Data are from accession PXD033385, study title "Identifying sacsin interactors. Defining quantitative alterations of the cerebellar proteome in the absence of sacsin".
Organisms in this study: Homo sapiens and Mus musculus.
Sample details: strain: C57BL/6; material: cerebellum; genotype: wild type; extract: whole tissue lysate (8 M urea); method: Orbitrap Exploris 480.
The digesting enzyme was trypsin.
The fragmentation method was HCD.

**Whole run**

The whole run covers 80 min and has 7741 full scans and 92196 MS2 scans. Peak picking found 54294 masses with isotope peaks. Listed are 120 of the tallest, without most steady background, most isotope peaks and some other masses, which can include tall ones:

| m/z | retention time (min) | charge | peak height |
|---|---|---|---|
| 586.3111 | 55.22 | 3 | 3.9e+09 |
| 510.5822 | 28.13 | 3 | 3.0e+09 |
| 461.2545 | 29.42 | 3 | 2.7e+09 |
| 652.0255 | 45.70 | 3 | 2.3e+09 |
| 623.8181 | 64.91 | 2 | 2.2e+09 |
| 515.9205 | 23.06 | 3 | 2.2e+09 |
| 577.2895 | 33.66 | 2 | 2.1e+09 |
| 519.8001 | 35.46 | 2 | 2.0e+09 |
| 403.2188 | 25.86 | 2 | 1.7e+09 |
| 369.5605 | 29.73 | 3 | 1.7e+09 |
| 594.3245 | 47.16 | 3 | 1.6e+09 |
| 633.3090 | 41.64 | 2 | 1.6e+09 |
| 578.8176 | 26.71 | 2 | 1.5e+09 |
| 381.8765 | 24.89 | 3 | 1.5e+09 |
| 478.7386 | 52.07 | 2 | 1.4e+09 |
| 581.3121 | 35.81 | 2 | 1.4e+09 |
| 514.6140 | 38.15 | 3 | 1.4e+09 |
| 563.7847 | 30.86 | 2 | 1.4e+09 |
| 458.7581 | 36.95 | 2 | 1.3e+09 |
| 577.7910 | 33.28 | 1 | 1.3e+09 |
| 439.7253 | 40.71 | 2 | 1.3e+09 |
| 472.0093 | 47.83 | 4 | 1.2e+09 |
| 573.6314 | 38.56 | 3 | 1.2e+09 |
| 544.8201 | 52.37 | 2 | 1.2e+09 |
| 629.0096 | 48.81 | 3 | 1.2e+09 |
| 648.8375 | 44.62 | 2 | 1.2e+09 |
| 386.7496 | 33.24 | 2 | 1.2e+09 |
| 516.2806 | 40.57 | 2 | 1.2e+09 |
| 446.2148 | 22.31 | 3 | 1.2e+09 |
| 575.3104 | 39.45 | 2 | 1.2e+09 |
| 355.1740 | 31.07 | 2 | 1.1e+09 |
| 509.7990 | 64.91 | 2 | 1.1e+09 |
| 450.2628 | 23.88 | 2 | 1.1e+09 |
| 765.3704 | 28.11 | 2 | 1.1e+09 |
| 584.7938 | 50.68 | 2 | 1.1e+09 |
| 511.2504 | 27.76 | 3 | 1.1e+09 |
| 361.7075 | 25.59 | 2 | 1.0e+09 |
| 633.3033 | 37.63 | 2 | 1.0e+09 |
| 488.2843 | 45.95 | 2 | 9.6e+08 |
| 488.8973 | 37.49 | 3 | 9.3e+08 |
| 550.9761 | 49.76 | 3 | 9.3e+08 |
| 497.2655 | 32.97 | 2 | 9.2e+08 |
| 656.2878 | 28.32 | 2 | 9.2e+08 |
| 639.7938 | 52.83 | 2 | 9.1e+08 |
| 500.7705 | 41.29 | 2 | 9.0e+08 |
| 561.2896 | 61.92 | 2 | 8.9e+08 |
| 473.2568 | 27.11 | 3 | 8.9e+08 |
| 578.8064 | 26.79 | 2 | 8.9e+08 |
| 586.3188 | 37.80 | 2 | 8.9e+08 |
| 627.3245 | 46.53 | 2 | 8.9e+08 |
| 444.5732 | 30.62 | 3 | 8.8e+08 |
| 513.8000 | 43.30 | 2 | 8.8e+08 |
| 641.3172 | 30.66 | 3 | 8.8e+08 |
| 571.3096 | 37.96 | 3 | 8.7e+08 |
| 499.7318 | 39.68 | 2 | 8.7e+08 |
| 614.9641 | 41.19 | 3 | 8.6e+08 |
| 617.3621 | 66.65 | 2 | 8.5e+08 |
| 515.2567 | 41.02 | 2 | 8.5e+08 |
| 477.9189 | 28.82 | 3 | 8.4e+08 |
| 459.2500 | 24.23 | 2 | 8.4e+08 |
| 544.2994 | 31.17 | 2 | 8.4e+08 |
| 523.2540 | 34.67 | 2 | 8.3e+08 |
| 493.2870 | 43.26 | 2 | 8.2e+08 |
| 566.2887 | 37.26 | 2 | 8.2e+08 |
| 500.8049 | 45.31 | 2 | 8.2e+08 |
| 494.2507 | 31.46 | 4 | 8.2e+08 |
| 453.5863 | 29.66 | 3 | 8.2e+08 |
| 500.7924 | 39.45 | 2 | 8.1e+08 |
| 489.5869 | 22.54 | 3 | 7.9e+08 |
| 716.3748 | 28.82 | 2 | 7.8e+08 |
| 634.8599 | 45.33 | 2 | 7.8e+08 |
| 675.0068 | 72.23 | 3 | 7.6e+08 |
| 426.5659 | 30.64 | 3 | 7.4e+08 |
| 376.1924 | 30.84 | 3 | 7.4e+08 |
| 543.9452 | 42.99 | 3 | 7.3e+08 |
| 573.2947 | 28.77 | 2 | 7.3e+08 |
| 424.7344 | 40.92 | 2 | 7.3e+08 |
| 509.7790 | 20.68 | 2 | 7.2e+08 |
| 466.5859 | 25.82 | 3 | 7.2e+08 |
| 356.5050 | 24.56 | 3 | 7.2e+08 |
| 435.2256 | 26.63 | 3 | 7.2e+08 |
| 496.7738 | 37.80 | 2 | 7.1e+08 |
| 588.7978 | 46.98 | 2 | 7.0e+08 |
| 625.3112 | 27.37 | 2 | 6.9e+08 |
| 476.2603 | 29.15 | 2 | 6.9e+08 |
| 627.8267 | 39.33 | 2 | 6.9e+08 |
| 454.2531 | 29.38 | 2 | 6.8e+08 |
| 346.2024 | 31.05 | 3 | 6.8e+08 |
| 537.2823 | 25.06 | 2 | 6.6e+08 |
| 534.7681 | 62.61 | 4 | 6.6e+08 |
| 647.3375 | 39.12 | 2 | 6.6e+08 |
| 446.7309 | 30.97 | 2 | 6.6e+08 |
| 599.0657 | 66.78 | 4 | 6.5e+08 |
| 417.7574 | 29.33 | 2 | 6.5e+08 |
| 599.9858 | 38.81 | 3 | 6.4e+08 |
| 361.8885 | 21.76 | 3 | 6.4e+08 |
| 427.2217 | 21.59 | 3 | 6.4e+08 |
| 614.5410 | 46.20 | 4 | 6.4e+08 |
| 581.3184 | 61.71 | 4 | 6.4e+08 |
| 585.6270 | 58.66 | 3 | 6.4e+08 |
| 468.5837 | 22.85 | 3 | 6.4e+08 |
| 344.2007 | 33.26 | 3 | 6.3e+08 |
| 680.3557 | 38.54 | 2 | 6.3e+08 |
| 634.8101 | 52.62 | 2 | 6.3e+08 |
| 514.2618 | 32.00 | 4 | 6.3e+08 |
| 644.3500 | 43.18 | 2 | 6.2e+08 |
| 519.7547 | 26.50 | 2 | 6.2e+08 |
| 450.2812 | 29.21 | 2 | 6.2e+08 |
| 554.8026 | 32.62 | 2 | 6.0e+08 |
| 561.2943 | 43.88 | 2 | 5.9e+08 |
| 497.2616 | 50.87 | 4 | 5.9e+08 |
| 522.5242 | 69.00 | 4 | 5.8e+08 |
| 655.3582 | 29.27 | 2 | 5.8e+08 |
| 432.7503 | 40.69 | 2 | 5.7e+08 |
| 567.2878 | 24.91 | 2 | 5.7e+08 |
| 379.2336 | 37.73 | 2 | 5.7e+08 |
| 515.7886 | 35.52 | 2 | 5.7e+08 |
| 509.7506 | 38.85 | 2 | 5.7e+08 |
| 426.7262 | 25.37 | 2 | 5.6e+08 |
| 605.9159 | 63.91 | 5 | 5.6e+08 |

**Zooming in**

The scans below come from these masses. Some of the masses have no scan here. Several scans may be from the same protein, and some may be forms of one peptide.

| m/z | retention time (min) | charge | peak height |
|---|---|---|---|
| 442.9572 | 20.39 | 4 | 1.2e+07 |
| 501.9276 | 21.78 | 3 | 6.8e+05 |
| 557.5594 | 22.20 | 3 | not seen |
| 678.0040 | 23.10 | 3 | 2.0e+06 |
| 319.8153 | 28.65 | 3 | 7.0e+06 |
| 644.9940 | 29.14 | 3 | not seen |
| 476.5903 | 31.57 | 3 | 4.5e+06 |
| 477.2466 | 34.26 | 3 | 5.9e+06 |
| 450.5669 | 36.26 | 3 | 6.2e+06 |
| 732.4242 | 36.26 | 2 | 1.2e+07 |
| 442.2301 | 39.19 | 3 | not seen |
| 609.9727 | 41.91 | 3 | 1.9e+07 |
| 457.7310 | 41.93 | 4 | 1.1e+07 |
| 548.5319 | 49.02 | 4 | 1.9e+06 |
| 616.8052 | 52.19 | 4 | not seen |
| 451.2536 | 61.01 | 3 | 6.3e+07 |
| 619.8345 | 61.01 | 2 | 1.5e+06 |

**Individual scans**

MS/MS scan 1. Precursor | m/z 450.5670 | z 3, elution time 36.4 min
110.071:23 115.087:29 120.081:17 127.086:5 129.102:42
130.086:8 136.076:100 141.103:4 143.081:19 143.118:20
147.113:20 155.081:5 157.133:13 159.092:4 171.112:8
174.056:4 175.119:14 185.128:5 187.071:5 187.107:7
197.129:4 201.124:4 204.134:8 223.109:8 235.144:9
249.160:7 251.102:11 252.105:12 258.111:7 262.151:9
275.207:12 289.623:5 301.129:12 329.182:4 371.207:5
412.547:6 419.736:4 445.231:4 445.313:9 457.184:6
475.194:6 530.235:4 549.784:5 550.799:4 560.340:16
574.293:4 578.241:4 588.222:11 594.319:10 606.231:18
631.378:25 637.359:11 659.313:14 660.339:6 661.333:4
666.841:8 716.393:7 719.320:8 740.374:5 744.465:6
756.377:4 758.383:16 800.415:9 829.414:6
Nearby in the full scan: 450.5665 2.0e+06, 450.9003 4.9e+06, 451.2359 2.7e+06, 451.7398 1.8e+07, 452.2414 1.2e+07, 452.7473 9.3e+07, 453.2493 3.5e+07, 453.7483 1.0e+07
Peptide matches:
1. YHSSMIADAVKK, probability 99%
Marked peaks: immonium H 110.071 | y1-H2O 129.102 | y1-NH3 130.086 | immonium Y 136.076 | y1 147.113 | y2 275.207 | b2 301.129 | y4 445.313 | b4-H2O 457.184 | b4 475.194 | y5 560.340 | a5 578.241 | b5-H2O 588.222 | b5 606.231 | y6 631.378 | b6 719.320 | y7 744.465

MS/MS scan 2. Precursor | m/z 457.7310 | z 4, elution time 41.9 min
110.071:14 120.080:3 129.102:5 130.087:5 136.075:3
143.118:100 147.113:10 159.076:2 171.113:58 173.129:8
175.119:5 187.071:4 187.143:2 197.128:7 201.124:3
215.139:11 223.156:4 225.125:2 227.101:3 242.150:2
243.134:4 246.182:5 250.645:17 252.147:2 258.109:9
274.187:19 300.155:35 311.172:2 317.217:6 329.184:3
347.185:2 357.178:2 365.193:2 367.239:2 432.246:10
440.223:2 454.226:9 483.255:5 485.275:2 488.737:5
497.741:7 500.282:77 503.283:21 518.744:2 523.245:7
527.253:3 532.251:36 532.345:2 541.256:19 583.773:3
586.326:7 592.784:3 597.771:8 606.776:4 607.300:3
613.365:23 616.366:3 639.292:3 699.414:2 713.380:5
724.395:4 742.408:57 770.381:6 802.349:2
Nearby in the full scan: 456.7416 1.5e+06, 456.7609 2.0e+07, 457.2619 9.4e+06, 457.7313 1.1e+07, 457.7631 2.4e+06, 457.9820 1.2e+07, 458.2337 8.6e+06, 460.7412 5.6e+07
Peptide matches:
1. HLNLEYHSSMIADAVK, probability 99%
Marked peaks: immonium H 110.071 | y1-H2O 129.102 | y1-NH3 130.087 | immonium Y 136.075 | y1 147.113 | a2 223.156 | y2 246.182 | y5^2+ 252.147 | internal-ADA 258.109 | internal-IAD 300.155 | y3 317.217 | b3-H2O 347.185 | internal-NLE 357.178 | b3 365.193 | y4 432.246 | b7^2+ 454.226 | y5-H2O 485.275 | b8-H2O^2+ 488.737 | b8^2+ 497.741 | y5 503.283 | b9-H2O^2+ 532.251 | b9^2+ 541.256 | b10-H2O^2+ 597.771 | b10^2+ 606.776 | y6 616.366 | b6 770.381

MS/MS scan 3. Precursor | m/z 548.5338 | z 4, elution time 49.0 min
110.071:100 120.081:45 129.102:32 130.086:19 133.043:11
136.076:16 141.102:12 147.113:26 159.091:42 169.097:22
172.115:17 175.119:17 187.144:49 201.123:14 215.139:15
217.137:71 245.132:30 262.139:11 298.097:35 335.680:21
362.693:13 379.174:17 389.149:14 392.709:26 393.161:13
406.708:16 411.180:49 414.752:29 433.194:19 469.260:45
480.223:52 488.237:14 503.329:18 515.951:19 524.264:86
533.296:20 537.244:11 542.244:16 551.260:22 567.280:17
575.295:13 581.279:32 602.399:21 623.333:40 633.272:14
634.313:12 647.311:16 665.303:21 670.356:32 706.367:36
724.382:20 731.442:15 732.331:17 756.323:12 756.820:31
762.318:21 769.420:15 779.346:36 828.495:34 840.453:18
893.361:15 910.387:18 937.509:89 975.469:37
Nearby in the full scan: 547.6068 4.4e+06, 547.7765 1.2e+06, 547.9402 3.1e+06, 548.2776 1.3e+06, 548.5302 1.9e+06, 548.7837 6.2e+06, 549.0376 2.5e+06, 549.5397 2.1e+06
Peptide matches:
1. RSTMVGT(-18.01)PYWMAPEVVTRK, probability 75%
2. RST(-18.01)MVGTPYWMAPEVVTRK, probability 5%
Localization is not certain.
Marked peaks (best match): y1-H2O 129.102 | y1-NH3 130.086 | immonium Y 136.076 | y1 147.113 | immonium W 159.091 | b8^2+ 406.708 | y7^2+ 414.752 | b9^2+ 488.237 | y4 503.329 | b5 575.295 | b10^2+ 581.279 | y5 602.399 | y6 731.442 | y7 828.495 | b9 975.469

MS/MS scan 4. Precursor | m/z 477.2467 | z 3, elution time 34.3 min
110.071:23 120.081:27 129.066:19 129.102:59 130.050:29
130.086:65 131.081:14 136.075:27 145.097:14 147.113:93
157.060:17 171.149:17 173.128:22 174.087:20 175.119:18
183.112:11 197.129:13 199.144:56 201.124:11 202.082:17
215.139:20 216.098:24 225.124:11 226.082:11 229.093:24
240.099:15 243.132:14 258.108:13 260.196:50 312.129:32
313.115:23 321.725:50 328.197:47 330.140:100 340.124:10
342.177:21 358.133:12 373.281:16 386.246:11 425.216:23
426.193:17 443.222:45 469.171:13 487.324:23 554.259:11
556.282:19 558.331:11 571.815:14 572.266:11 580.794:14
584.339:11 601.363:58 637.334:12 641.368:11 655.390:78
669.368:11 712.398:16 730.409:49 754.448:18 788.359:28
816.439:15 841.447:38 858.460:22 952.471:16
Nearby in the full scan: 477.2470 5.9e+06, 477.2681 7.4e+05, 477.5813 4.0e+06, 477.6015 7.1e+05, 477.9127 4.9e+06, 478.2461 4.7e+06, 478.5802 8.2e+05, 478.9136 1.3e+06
Peptide matches:
1. NSQLEQENNLLK, probability 99%
Marked peaks: y1-H2O 129.102 | y1-NH3 130.086 | y1 147.113 | a2 174.087 | b2 202.082 | internal-LE-CO 215.139 | internal-SQ 216.098 | internal-LE-H2O 225.124 | internal-NN 229.093 | internal-EQ-H2O 240.099 | internal-LE 243.132 | internal-EQ 258.108 | y2 260.196 | b3-H2O 312.129 | b3-NH3 313.115 | b3 330.140 | internal-ENN-H2O 340.124 | internal-NNL 342.177 | internal-ENN 358.133 | y3 373.281 | b4-H2O 425.216 | b4-NH3 426.193 | b4 443.222 | y4 487.324 | b5-H2O 554.259 | b5 572.266 | y5-NH3 584.339 | y5 601.363 | y6-H2O 712.398 | y6 730.409 | y7-NH3 841.447 | y7 858.460

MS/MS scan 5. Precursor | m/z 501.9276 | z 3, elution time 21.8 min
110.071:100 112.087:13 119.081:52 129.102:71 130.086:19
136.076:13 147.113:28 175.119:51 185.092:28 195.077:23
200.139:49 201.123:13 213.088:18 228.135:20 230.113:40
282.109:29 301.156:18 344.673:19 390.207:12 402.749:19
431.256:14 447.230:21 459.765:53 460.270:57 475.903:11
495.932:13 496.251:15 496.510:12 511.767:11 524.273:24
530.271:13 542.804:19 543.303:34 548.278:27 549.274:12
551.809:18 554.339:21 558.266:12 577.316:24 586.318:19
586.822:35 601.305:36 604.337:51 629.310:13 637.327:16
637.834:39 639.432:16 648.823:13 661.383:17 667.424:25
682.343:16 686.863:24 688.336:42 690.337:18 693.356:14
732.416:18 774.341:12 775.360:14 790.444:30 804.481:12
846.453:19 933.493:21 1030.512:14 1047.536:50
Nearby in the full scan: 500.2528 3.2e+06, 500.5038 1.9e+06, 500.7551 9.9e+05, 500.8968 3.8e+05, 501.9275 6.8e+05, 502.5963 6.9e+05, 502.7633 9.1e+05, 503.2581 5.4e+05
Peptide matches:
1. TQNINSNANMLRK, probability 99%
Marked peaks: immonium R-NH3 112.087 | y1-H2O 129.102 | y1-NH3 130.086 | y1 147.113 | y3-NH3^2+ 200.139 | b2-NH3 213.088 | b2 230.113 | prec-H2O^3+ 495.932 | prec-NH3^3+ 496.251 | y9^2+ 524.273 | y11-NH3^2+ 629.310 | y11^2+ 637.834 | y5 661.383 | y12-NH3^2+ 693.356 | y6 732.416 | y7 846.453 | y8 933.493 | y9-NH3 1030.512 | y9 1047.536

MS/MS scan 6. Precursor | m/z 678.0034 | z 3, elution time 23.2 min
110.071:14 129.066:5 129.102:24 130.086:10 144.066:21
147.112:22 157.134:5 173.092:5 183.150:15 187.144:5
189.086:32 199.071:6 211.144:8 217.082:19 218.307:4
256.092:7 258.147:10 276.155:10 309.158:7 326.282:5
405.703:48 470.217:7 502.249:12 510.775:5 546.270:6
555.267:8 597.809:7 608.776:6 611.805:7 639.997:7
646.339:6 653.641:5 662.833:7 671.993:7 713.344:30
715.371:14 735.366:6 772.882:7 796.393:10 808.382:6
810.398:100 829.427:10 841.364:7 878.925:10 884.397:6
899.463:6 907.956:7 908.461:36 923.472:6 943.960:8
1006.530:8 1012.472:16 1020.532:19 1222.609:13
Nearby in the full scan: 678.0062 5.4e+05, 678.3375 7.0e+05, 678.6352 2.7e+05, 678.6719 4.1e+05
Peptide matches:
1. DTGTLN(+0.98)HGSKPLPPNPEEK, probability 98%
Marked peaks: immonium H 110.071 | y1-H2O 129.102 | y1-NH3 130.086 | y1 147.112 | internal-PL-CO 183.150 | a2 189.086 | b2-H2O 199.071 | internal-PL 211.144 | b2 217.082 | b3-H2O 256.092 | y2-H2O 258.147 | y2 276.155 | y7^2+ 405.703 | b5-H2O 470.217 | y4 502.249 | y9^2+ 510.775 | b11^2+ 555.267 | b12^2+ 611.805 | prec-H2O^3+ 671.993 | y6 713.344 | y13^2+ 715.371 | y14^2+ 772.882 | y7 810.398 | y15^2+ 829.427 | b17^2+ 878.925 | y17-H2O^2+ 899.463 | y17^2+ 908.461 | y8 923.472 | b10 1012.472 | y9 1020.532 | b12 1222.609

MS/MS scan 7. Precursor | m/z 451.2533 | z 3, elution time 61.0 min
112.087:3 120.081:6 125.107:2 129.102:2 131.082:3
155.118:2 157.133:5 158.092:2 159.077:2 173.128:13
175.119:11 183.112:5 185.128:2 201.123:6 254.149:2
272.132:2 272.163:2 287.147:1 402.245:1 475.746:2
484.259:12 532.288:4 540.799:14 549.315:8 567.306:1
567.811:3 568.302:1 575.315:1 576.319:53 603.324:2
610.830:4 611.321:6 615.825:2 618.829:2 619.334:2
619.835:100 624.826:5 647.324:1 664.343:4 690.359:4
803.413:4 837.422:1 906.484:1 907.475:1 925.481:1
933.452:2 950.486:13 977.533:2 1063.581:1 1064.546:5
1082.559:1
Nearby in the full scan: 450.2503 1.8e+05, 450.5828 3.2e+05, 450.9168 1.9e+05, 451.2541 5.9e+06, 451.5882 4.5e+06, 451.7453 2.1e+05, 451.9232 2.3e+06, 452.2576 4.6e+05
Peptide matches:
1. LSAIFRDFLNR, probability 99%
Marked peaks: immonium R-NH3 112.087 | immonium F 120.081 | internal-SA-CO 131.082 | internal-AI-CO 157.133 | y1-NH3 158.092 | internal-SA 159.077 | a2 173.128 | y1 175.119 | b2-H2O 183.112 | internal-AI 185.128 | b2 201.123 | b3-H2O 254.149 | y2-NH3 272.132 | b3 272.163 | y3 402.245 | y7-NH3^2+ 475.746 | y7^2+ 484.259 | y4-NH3 532.288 | y8^2+ 540.799 | y4 549.315 | y9-NH3^2+ 567.811 | y9^2+ 576.319 | y10-H2O^2+ 610.830 | y10-NH3^2+ 611.321 | y10^2+ 619.835 | y5 664.343 | y6-NH3 803.413 | y7-NH3 950.486

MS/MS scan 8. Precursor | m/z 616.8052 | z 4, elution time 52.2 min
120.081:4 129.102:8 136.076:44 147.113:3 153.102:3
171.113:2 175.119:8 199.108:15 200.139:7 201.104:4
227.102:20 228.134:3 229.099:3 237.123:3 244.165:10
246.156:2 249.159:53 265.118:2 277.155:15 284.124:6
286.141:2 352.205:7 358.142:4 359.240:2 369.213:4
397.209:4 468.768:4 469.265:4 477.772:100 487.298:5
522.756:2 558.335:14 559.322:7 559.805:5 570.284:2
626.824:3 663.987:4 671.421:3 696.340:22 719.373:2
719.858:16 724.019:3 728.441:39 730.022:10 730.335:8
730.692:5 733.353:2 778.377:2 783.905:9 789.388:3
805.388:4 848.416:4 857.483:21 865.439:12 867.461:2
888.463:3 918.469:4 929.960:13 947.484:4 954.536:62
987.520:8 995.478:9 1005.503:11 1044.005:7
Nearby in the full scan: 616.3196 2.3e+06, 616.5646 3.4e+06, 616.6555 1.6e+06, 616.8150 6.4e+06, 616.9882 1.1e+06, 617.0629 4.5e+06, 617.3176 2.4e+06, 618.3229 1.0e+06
Peptide matches:
1. IYTPMEYKGELASYDMQLRR, probability 99%
Marked peaks: immonium Y 136.076 | y1 175.119 | a2 249.159 | b2 277.155 | y5^2+ 352.205 | internal-PME 358.142 | y9^2+ 570.284 | y10^2+ 626.824 | y16^3+ 663.987 | y17^3+ 696.340 | y12^2+ 719.858 | y18^3+ 730.022 | b13-H2O^2+ 733.353 | y13^2+ 783.905 | y14^2+ 865.439 | y15^2+ 929.960 | y16^2+ 995.478 | y17^2+ 1044.005
Likely interfering peptide: LYPEGLAQLAR/2 at m/z 615.84, with y2 246.156 | y3 359.240 | y4 487.298 | y5 558.335 | y6 671.421 | y7 728.441 | y8 857.483 | y9 954.536

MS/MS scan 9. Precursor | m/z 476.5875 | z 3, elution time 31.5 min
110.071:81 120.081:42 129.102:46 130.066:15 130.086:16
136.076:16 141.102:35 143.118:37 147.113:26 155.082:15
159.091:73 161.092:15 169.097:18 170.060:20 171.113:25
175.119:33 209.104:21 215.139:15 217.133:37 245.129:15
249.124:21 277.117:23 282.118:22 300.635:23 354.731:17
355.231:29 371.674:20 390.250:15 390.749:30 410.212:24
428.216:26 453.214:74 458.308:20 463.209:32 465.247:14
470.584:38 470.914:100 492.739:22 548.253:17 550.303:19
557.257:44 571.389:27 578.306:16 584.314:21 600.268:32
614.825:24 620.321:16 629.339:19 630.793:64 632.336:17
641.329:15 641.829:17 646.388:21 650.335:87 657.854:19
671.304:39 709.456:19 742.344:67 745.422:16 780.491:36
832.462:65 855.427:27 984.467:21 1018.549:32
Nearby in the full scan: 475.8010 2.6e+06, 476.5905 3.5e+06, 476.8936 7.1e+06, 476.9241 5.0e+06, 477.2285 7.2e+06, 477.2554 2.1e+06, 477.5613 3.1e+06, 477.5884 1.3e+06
Peptide matches:
1. KGSHWWERLTK, probability 99%
Marked peaks: immonium H 110.071 | y1-H2O 129.102 | y1-NH3 130.086 | y1 147.113 | immonium W 159.091 | b2-NH3 169.097 | internal-GSH 282.118 | b4 410.212 | prec-H2O^3+ 470.584 | prec-NH3^3+ 470.914 | y8^2+ 578.306 | b10^2+ 641.329 | b10^2+ M+1 641.829 | y5 646.388 | y10^2+ 650.335 | y6 832.462 | y7 1018.549
Likely interfering peptide: APFEEIAAHC(+57.02)GAR/3 at m/z 476.89, with y1 175.119 | y4 463.209 | y5 600.268 | y6 671.304 | y7 742.344 | y8 855.427 | y9 984.467

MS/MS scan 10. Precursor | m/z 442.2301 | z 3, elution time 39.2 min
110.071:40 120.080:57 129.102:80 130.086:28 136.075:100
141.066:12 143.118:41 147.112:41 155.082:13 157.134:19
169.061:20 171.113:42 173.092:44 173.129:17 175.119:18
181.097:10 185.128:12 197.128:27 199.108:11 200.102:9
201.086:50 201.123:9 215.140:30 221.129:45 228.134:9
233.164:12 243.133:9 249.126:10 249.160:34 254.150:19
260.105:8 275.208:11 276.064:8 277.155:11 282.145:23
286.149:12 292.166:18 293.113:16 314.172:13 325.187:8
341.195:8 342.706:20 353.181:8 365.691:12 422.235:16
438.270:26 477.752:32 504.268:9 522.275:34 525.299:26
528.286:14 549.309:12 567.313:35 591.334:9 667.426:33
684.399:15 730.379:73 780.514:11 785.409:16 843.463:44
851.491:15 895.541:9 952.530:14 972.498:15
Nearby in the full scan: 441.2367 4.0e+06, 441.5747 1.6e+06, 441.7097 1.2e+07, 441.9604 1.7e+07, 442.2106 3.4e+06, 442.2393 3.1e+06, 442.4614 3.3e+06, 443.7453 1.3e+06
Peptide matches:
1. (-18.01)-EGLAELYEYKK, probability 75%
Marked peaks: y1-H2O 129.102 | y1-NH3 130.086 | immonium Y 136.075 | a2 141.066 | y1 147.112 | b2 169.061 | a3 254.150 | y2 275.208 | b3 282.145 | internal-LAE 314.172 | a4 325.187 | b4 353.181 | y5^2+ 365.691 | y6^2+ 422.235 | y3 438.270 | y7-H2O^2+ 477.752 | y8^2+ 522.275 | y4-H2O 549.309 | y4 567.313 | y5 730.379 | y6 843.463 | y7 972.498

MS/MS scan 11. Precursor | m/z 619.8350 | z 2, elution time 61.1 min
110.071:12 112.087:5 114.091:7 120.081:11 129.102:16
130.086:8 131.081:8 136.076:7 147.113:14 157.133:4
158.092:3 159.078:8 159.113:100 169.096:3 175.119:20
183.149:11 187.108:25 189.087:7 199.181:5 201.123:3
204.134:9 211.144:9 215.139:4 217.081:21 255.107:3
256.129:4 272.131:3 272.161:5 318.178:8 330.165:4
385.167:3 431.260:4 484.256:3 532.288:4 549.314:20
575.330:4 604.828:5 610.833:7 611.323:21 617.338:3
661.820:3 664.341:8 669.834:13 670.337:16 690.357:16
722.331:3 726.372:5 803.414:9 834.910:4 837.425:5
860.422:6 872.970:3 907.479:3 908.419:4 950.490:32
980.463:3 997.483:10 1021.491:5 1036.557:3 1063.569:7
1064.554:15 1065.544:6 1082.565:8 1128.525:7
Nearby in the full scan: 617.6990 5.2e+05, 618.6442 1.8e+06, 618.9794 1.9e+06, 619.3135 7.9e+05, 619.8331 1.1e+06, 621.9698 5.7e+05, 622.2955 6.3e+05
Relative to scan 7, this peptide measures about 113.08 Da lighter. The two peak together, so the shorter may have broken off the longer in the ion source. Recurring here: that scan's y1, y4, y5 and y7^2+. Moved by the same mass: scan 7's b3 to 159.078 (b2 here).
Peptide matches:
1. SAIFRDFLNR, probability 99%
Marked peaks: immonium R-NH3 112.087 | immonium F 120.081 | a2 131.081 | y1-NH3 158.092 | b2 159.078 | y1 175.119 | b3 272.161 | y7^2+ 484.256 | y4-NH3 532.288 | y4 549.314 | b5 575.330 | prec-H2O^2+ 610.833 | prec-NH3^2+ 611.323 | y5 664.341 | b6 690.357 | y6-NH3 803.414 | b7 837.425 | y7-NH3 950.490 | a9 1036.557 | y8-NH3 1063.569 | b9 1064.554

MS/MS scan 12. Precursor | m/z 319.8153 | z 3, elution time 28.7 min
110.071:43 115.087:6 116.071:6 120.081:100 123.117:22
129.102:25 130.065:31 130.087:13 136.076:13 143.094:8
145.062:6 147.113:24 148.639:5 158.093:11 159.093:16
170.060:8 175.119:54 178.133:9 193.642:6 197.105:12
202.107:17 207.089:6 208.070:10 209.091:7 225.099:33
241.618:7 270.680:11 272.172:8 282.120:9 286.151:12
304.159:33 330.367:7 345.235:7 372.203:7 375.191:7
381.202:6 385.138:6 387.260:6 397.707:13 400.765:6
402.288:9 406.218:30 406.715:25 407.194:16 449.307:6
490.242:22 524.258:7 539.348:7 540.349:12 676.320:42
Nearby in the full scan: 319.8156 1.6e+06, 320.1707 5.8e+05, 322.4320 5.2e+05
Peptide matches:
1. GSHWWER, probability 99%
Marked peaks: immonium H 110.071 | b2 145.062 | y1-NH3 158.093 | immonium W 159.093 | y1 175.119 | b3 282.120 | y2-H2O 286.151 | y2 304.159 | y5^2+ 407.194 | y3 490.242 | y4 676.320

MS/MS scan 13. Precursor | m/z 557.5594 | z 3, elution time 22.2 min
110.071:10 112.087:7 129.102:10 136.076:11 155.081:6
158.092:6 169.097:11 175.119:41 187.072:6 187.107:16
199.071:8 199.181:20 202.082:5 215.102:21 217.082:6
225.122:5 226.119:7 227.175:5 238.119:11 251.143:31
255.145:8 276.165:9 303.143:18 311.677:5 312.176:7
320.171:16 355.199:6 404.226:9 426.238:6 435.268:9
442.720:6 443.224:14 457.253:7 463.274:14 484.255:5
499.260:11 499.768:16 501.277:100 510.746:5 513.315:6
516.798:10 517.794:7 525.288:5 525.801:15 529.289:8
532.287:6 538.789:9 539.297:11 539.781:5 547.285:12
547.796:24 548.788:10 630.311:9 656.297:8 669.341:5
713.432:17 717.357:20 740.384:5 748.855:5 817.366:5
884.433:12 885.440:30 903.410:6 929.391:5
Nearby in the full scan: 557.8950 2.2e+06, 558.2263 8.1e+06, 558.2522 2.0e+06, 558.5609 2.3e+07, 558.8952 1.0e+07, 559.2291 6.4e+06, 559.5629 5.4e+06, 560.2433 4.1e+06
Peptide matches: none found

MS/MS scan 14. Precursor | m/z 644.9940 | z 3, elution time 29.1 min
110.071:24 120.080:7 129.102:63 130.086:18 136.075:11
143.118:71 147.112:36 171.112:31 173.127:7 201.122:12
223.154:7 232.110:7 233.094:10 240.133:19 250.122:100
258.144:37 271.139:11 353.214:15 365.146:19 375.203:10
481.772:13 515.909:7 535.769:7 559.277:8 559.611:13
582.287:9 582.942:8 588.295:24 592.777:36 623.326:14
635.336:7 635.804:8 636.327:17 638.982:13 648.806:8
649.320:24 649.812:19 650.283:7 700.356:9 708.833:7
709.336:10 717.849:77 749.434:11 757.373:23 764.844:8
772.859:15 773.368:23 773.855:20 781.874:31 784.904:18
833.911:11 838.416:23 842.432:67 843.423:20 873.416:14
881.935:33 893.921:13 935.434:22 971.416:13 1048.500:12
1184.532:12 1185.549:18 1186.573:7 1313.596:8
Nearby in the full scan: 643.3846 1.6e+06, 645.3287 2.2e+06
Peptide matches:
1. GLSLQHIGRPHSGIDDCK, probability 99%
Marked peaks: immonium H 110.071 | y1-H2O 129.102 | y1-NH3 130.086 | a2 143.118 | y1 147.112 | b2 171.112 | internal-LS-CO 173.127 | internal-LS 201.122 | y2-H2O 232.110 | y2-NH3 233.094 | b3-H2O 240.133 | y2 250.122 | b3 258.144 | b4-H2O 353.214 | y3 365.146 | b9^2+ 481.772 | y15^3+ 559.277 | y15^3+ M+1 559.611 | y16^3+ 588.295 | y11^2+ 592.777 | prec-H2O^3+ 638.982 | y12^2+ 649.320 | y6 650.283 | y13-H2O^2+ 708.833 | y13-NH3^2+ 709.336 | y13^2+ 717.849 | b7 749.434 | y14-H2O^2+ 772.859 | y14-NH3^2+ 773.368 | y14^2+ 781.874 | b15^2+ 784.904 | b16-NH3^2+ 833.911 | y15^2+ 838.416 | b16^2+ 842.432 | y16-NH3^2+ 873.416 | y16^2+ 881.935 | b17^2+ 893.921 | y9 971.416 | y11 1184.532

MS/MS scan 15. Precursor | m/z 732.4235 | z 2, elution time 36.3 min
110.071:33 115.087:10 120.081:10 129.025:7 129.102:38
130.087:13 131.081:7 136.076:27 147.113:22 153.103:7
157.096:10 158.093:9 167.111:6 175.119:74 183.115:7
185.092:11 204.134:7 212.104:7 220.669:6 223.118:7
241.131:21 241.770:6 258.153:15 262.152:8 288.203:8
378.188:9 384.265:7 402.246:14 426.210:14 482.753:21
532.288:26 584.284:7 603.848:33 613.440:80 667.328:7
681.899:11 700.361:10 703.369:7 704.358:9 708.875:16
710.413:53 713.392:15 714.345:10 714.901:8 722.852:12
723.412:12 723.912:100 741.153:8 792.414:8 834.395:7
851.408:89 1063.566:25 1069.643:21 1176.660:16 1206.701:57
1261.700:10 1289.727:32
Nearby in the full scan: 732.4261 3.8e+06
Peptide matches:
1. TRHNNLDLVIIR, probability 99%
Marked peaks: immonium H 110.071 | y1-NH3 158.093 | y1 175.119 | b2-NH3 241.131 | b2 258.153 | y2 288.203 | b3-NH3 378.188 | y3-NH3 384.265 | b7^2+ 426.210 | b8^2+ 482.753 | b9^2+ 532.288 | y10^2+ 603.848 | y5 613.440 | y11^2+ 681.899 | prec-H2O^2+ 723.412 | prec-NH3^2+ 723.912 | b7-NH3 834.395 | b7 851.408 | b9 1063.566 | y9 1069.643 | b10 1176.660 | y10 1206.701 | b11 1289.727

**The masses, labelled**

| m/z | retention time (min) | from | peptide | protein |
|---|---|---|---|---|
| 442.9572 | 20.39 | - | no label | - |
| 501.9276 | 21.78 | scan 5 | TQNINSNANMLRK | Ckap5 |
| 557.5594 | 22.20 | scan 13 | no label | - |
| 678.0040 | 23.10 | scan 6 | DTGTLN(+0.98)HGSKPLPPNPEEK | Pak1 |
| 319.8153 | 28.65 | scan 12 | GSHWWER | Hacd3 |
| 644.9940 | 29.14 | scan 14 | GLSLQHIGRPHSGIDDCK | Eri3 |
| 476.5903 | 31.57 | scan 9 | KGSHWWERLTK | Hacd3 |
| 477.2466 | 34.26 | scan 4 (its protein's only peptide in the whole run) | NSQLEQENNLLK | Tsc22d1 (rests on one peptide) |
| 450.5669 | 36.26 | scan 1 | YHSSMIADAVKK | Idh3b |
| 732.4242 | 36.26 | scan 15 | TRHNNLDLVIIR | Idh3b |
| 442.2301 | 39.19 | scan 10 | (-18.01)-EGLAELYEYKK (uncertain) | Ckap5, if the peptide is right |
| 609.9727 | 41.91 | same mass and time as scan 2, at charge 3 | HLNLEYHSSMIADAVK | Idh3b |
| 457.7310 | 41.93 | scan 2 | HLNLEYHSSMIADAVK | Idh3b |
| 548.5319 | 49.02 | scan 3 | RSTMVGT(-18.01)PYWMAPEVVTRK (uncertain) | Pak1 (or a close relative), if the peptide is right |
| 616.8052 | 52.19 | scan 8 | IYTPMEYKGELASYDMQLRR | Idh3b |
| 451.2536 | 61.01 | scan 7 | LSAIFRDFLNR | a variant or close relative of Pak1 |
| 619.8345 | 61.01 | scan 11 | SAIFRDFLNR | a variant or close relative of Pak1 |

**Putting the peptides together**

- Scans 1, 2, 8 and 15: 4 peptides of Isocitrate dehydrogenase [NAD] subunit, mitochondrial (Idh3b, Q91VA7). These scans cover residues 114-133, 152-163 and 334-350 of its 384 residues.
- Scans 6, 7 and 11: 3 peptides of Serine/threonine-protein kinase PAK 1 (Pak1, O88643) or of its close relatives. Scan 3 may belong here too.
- Scans 9 and 12: 2 peptides of Very-long-chain (3R)-3-hydroxyacyl-CoA dehydratase 3 (Hacd3, Q8K2C9). These scans cover residues 85-95 of its 362 residues.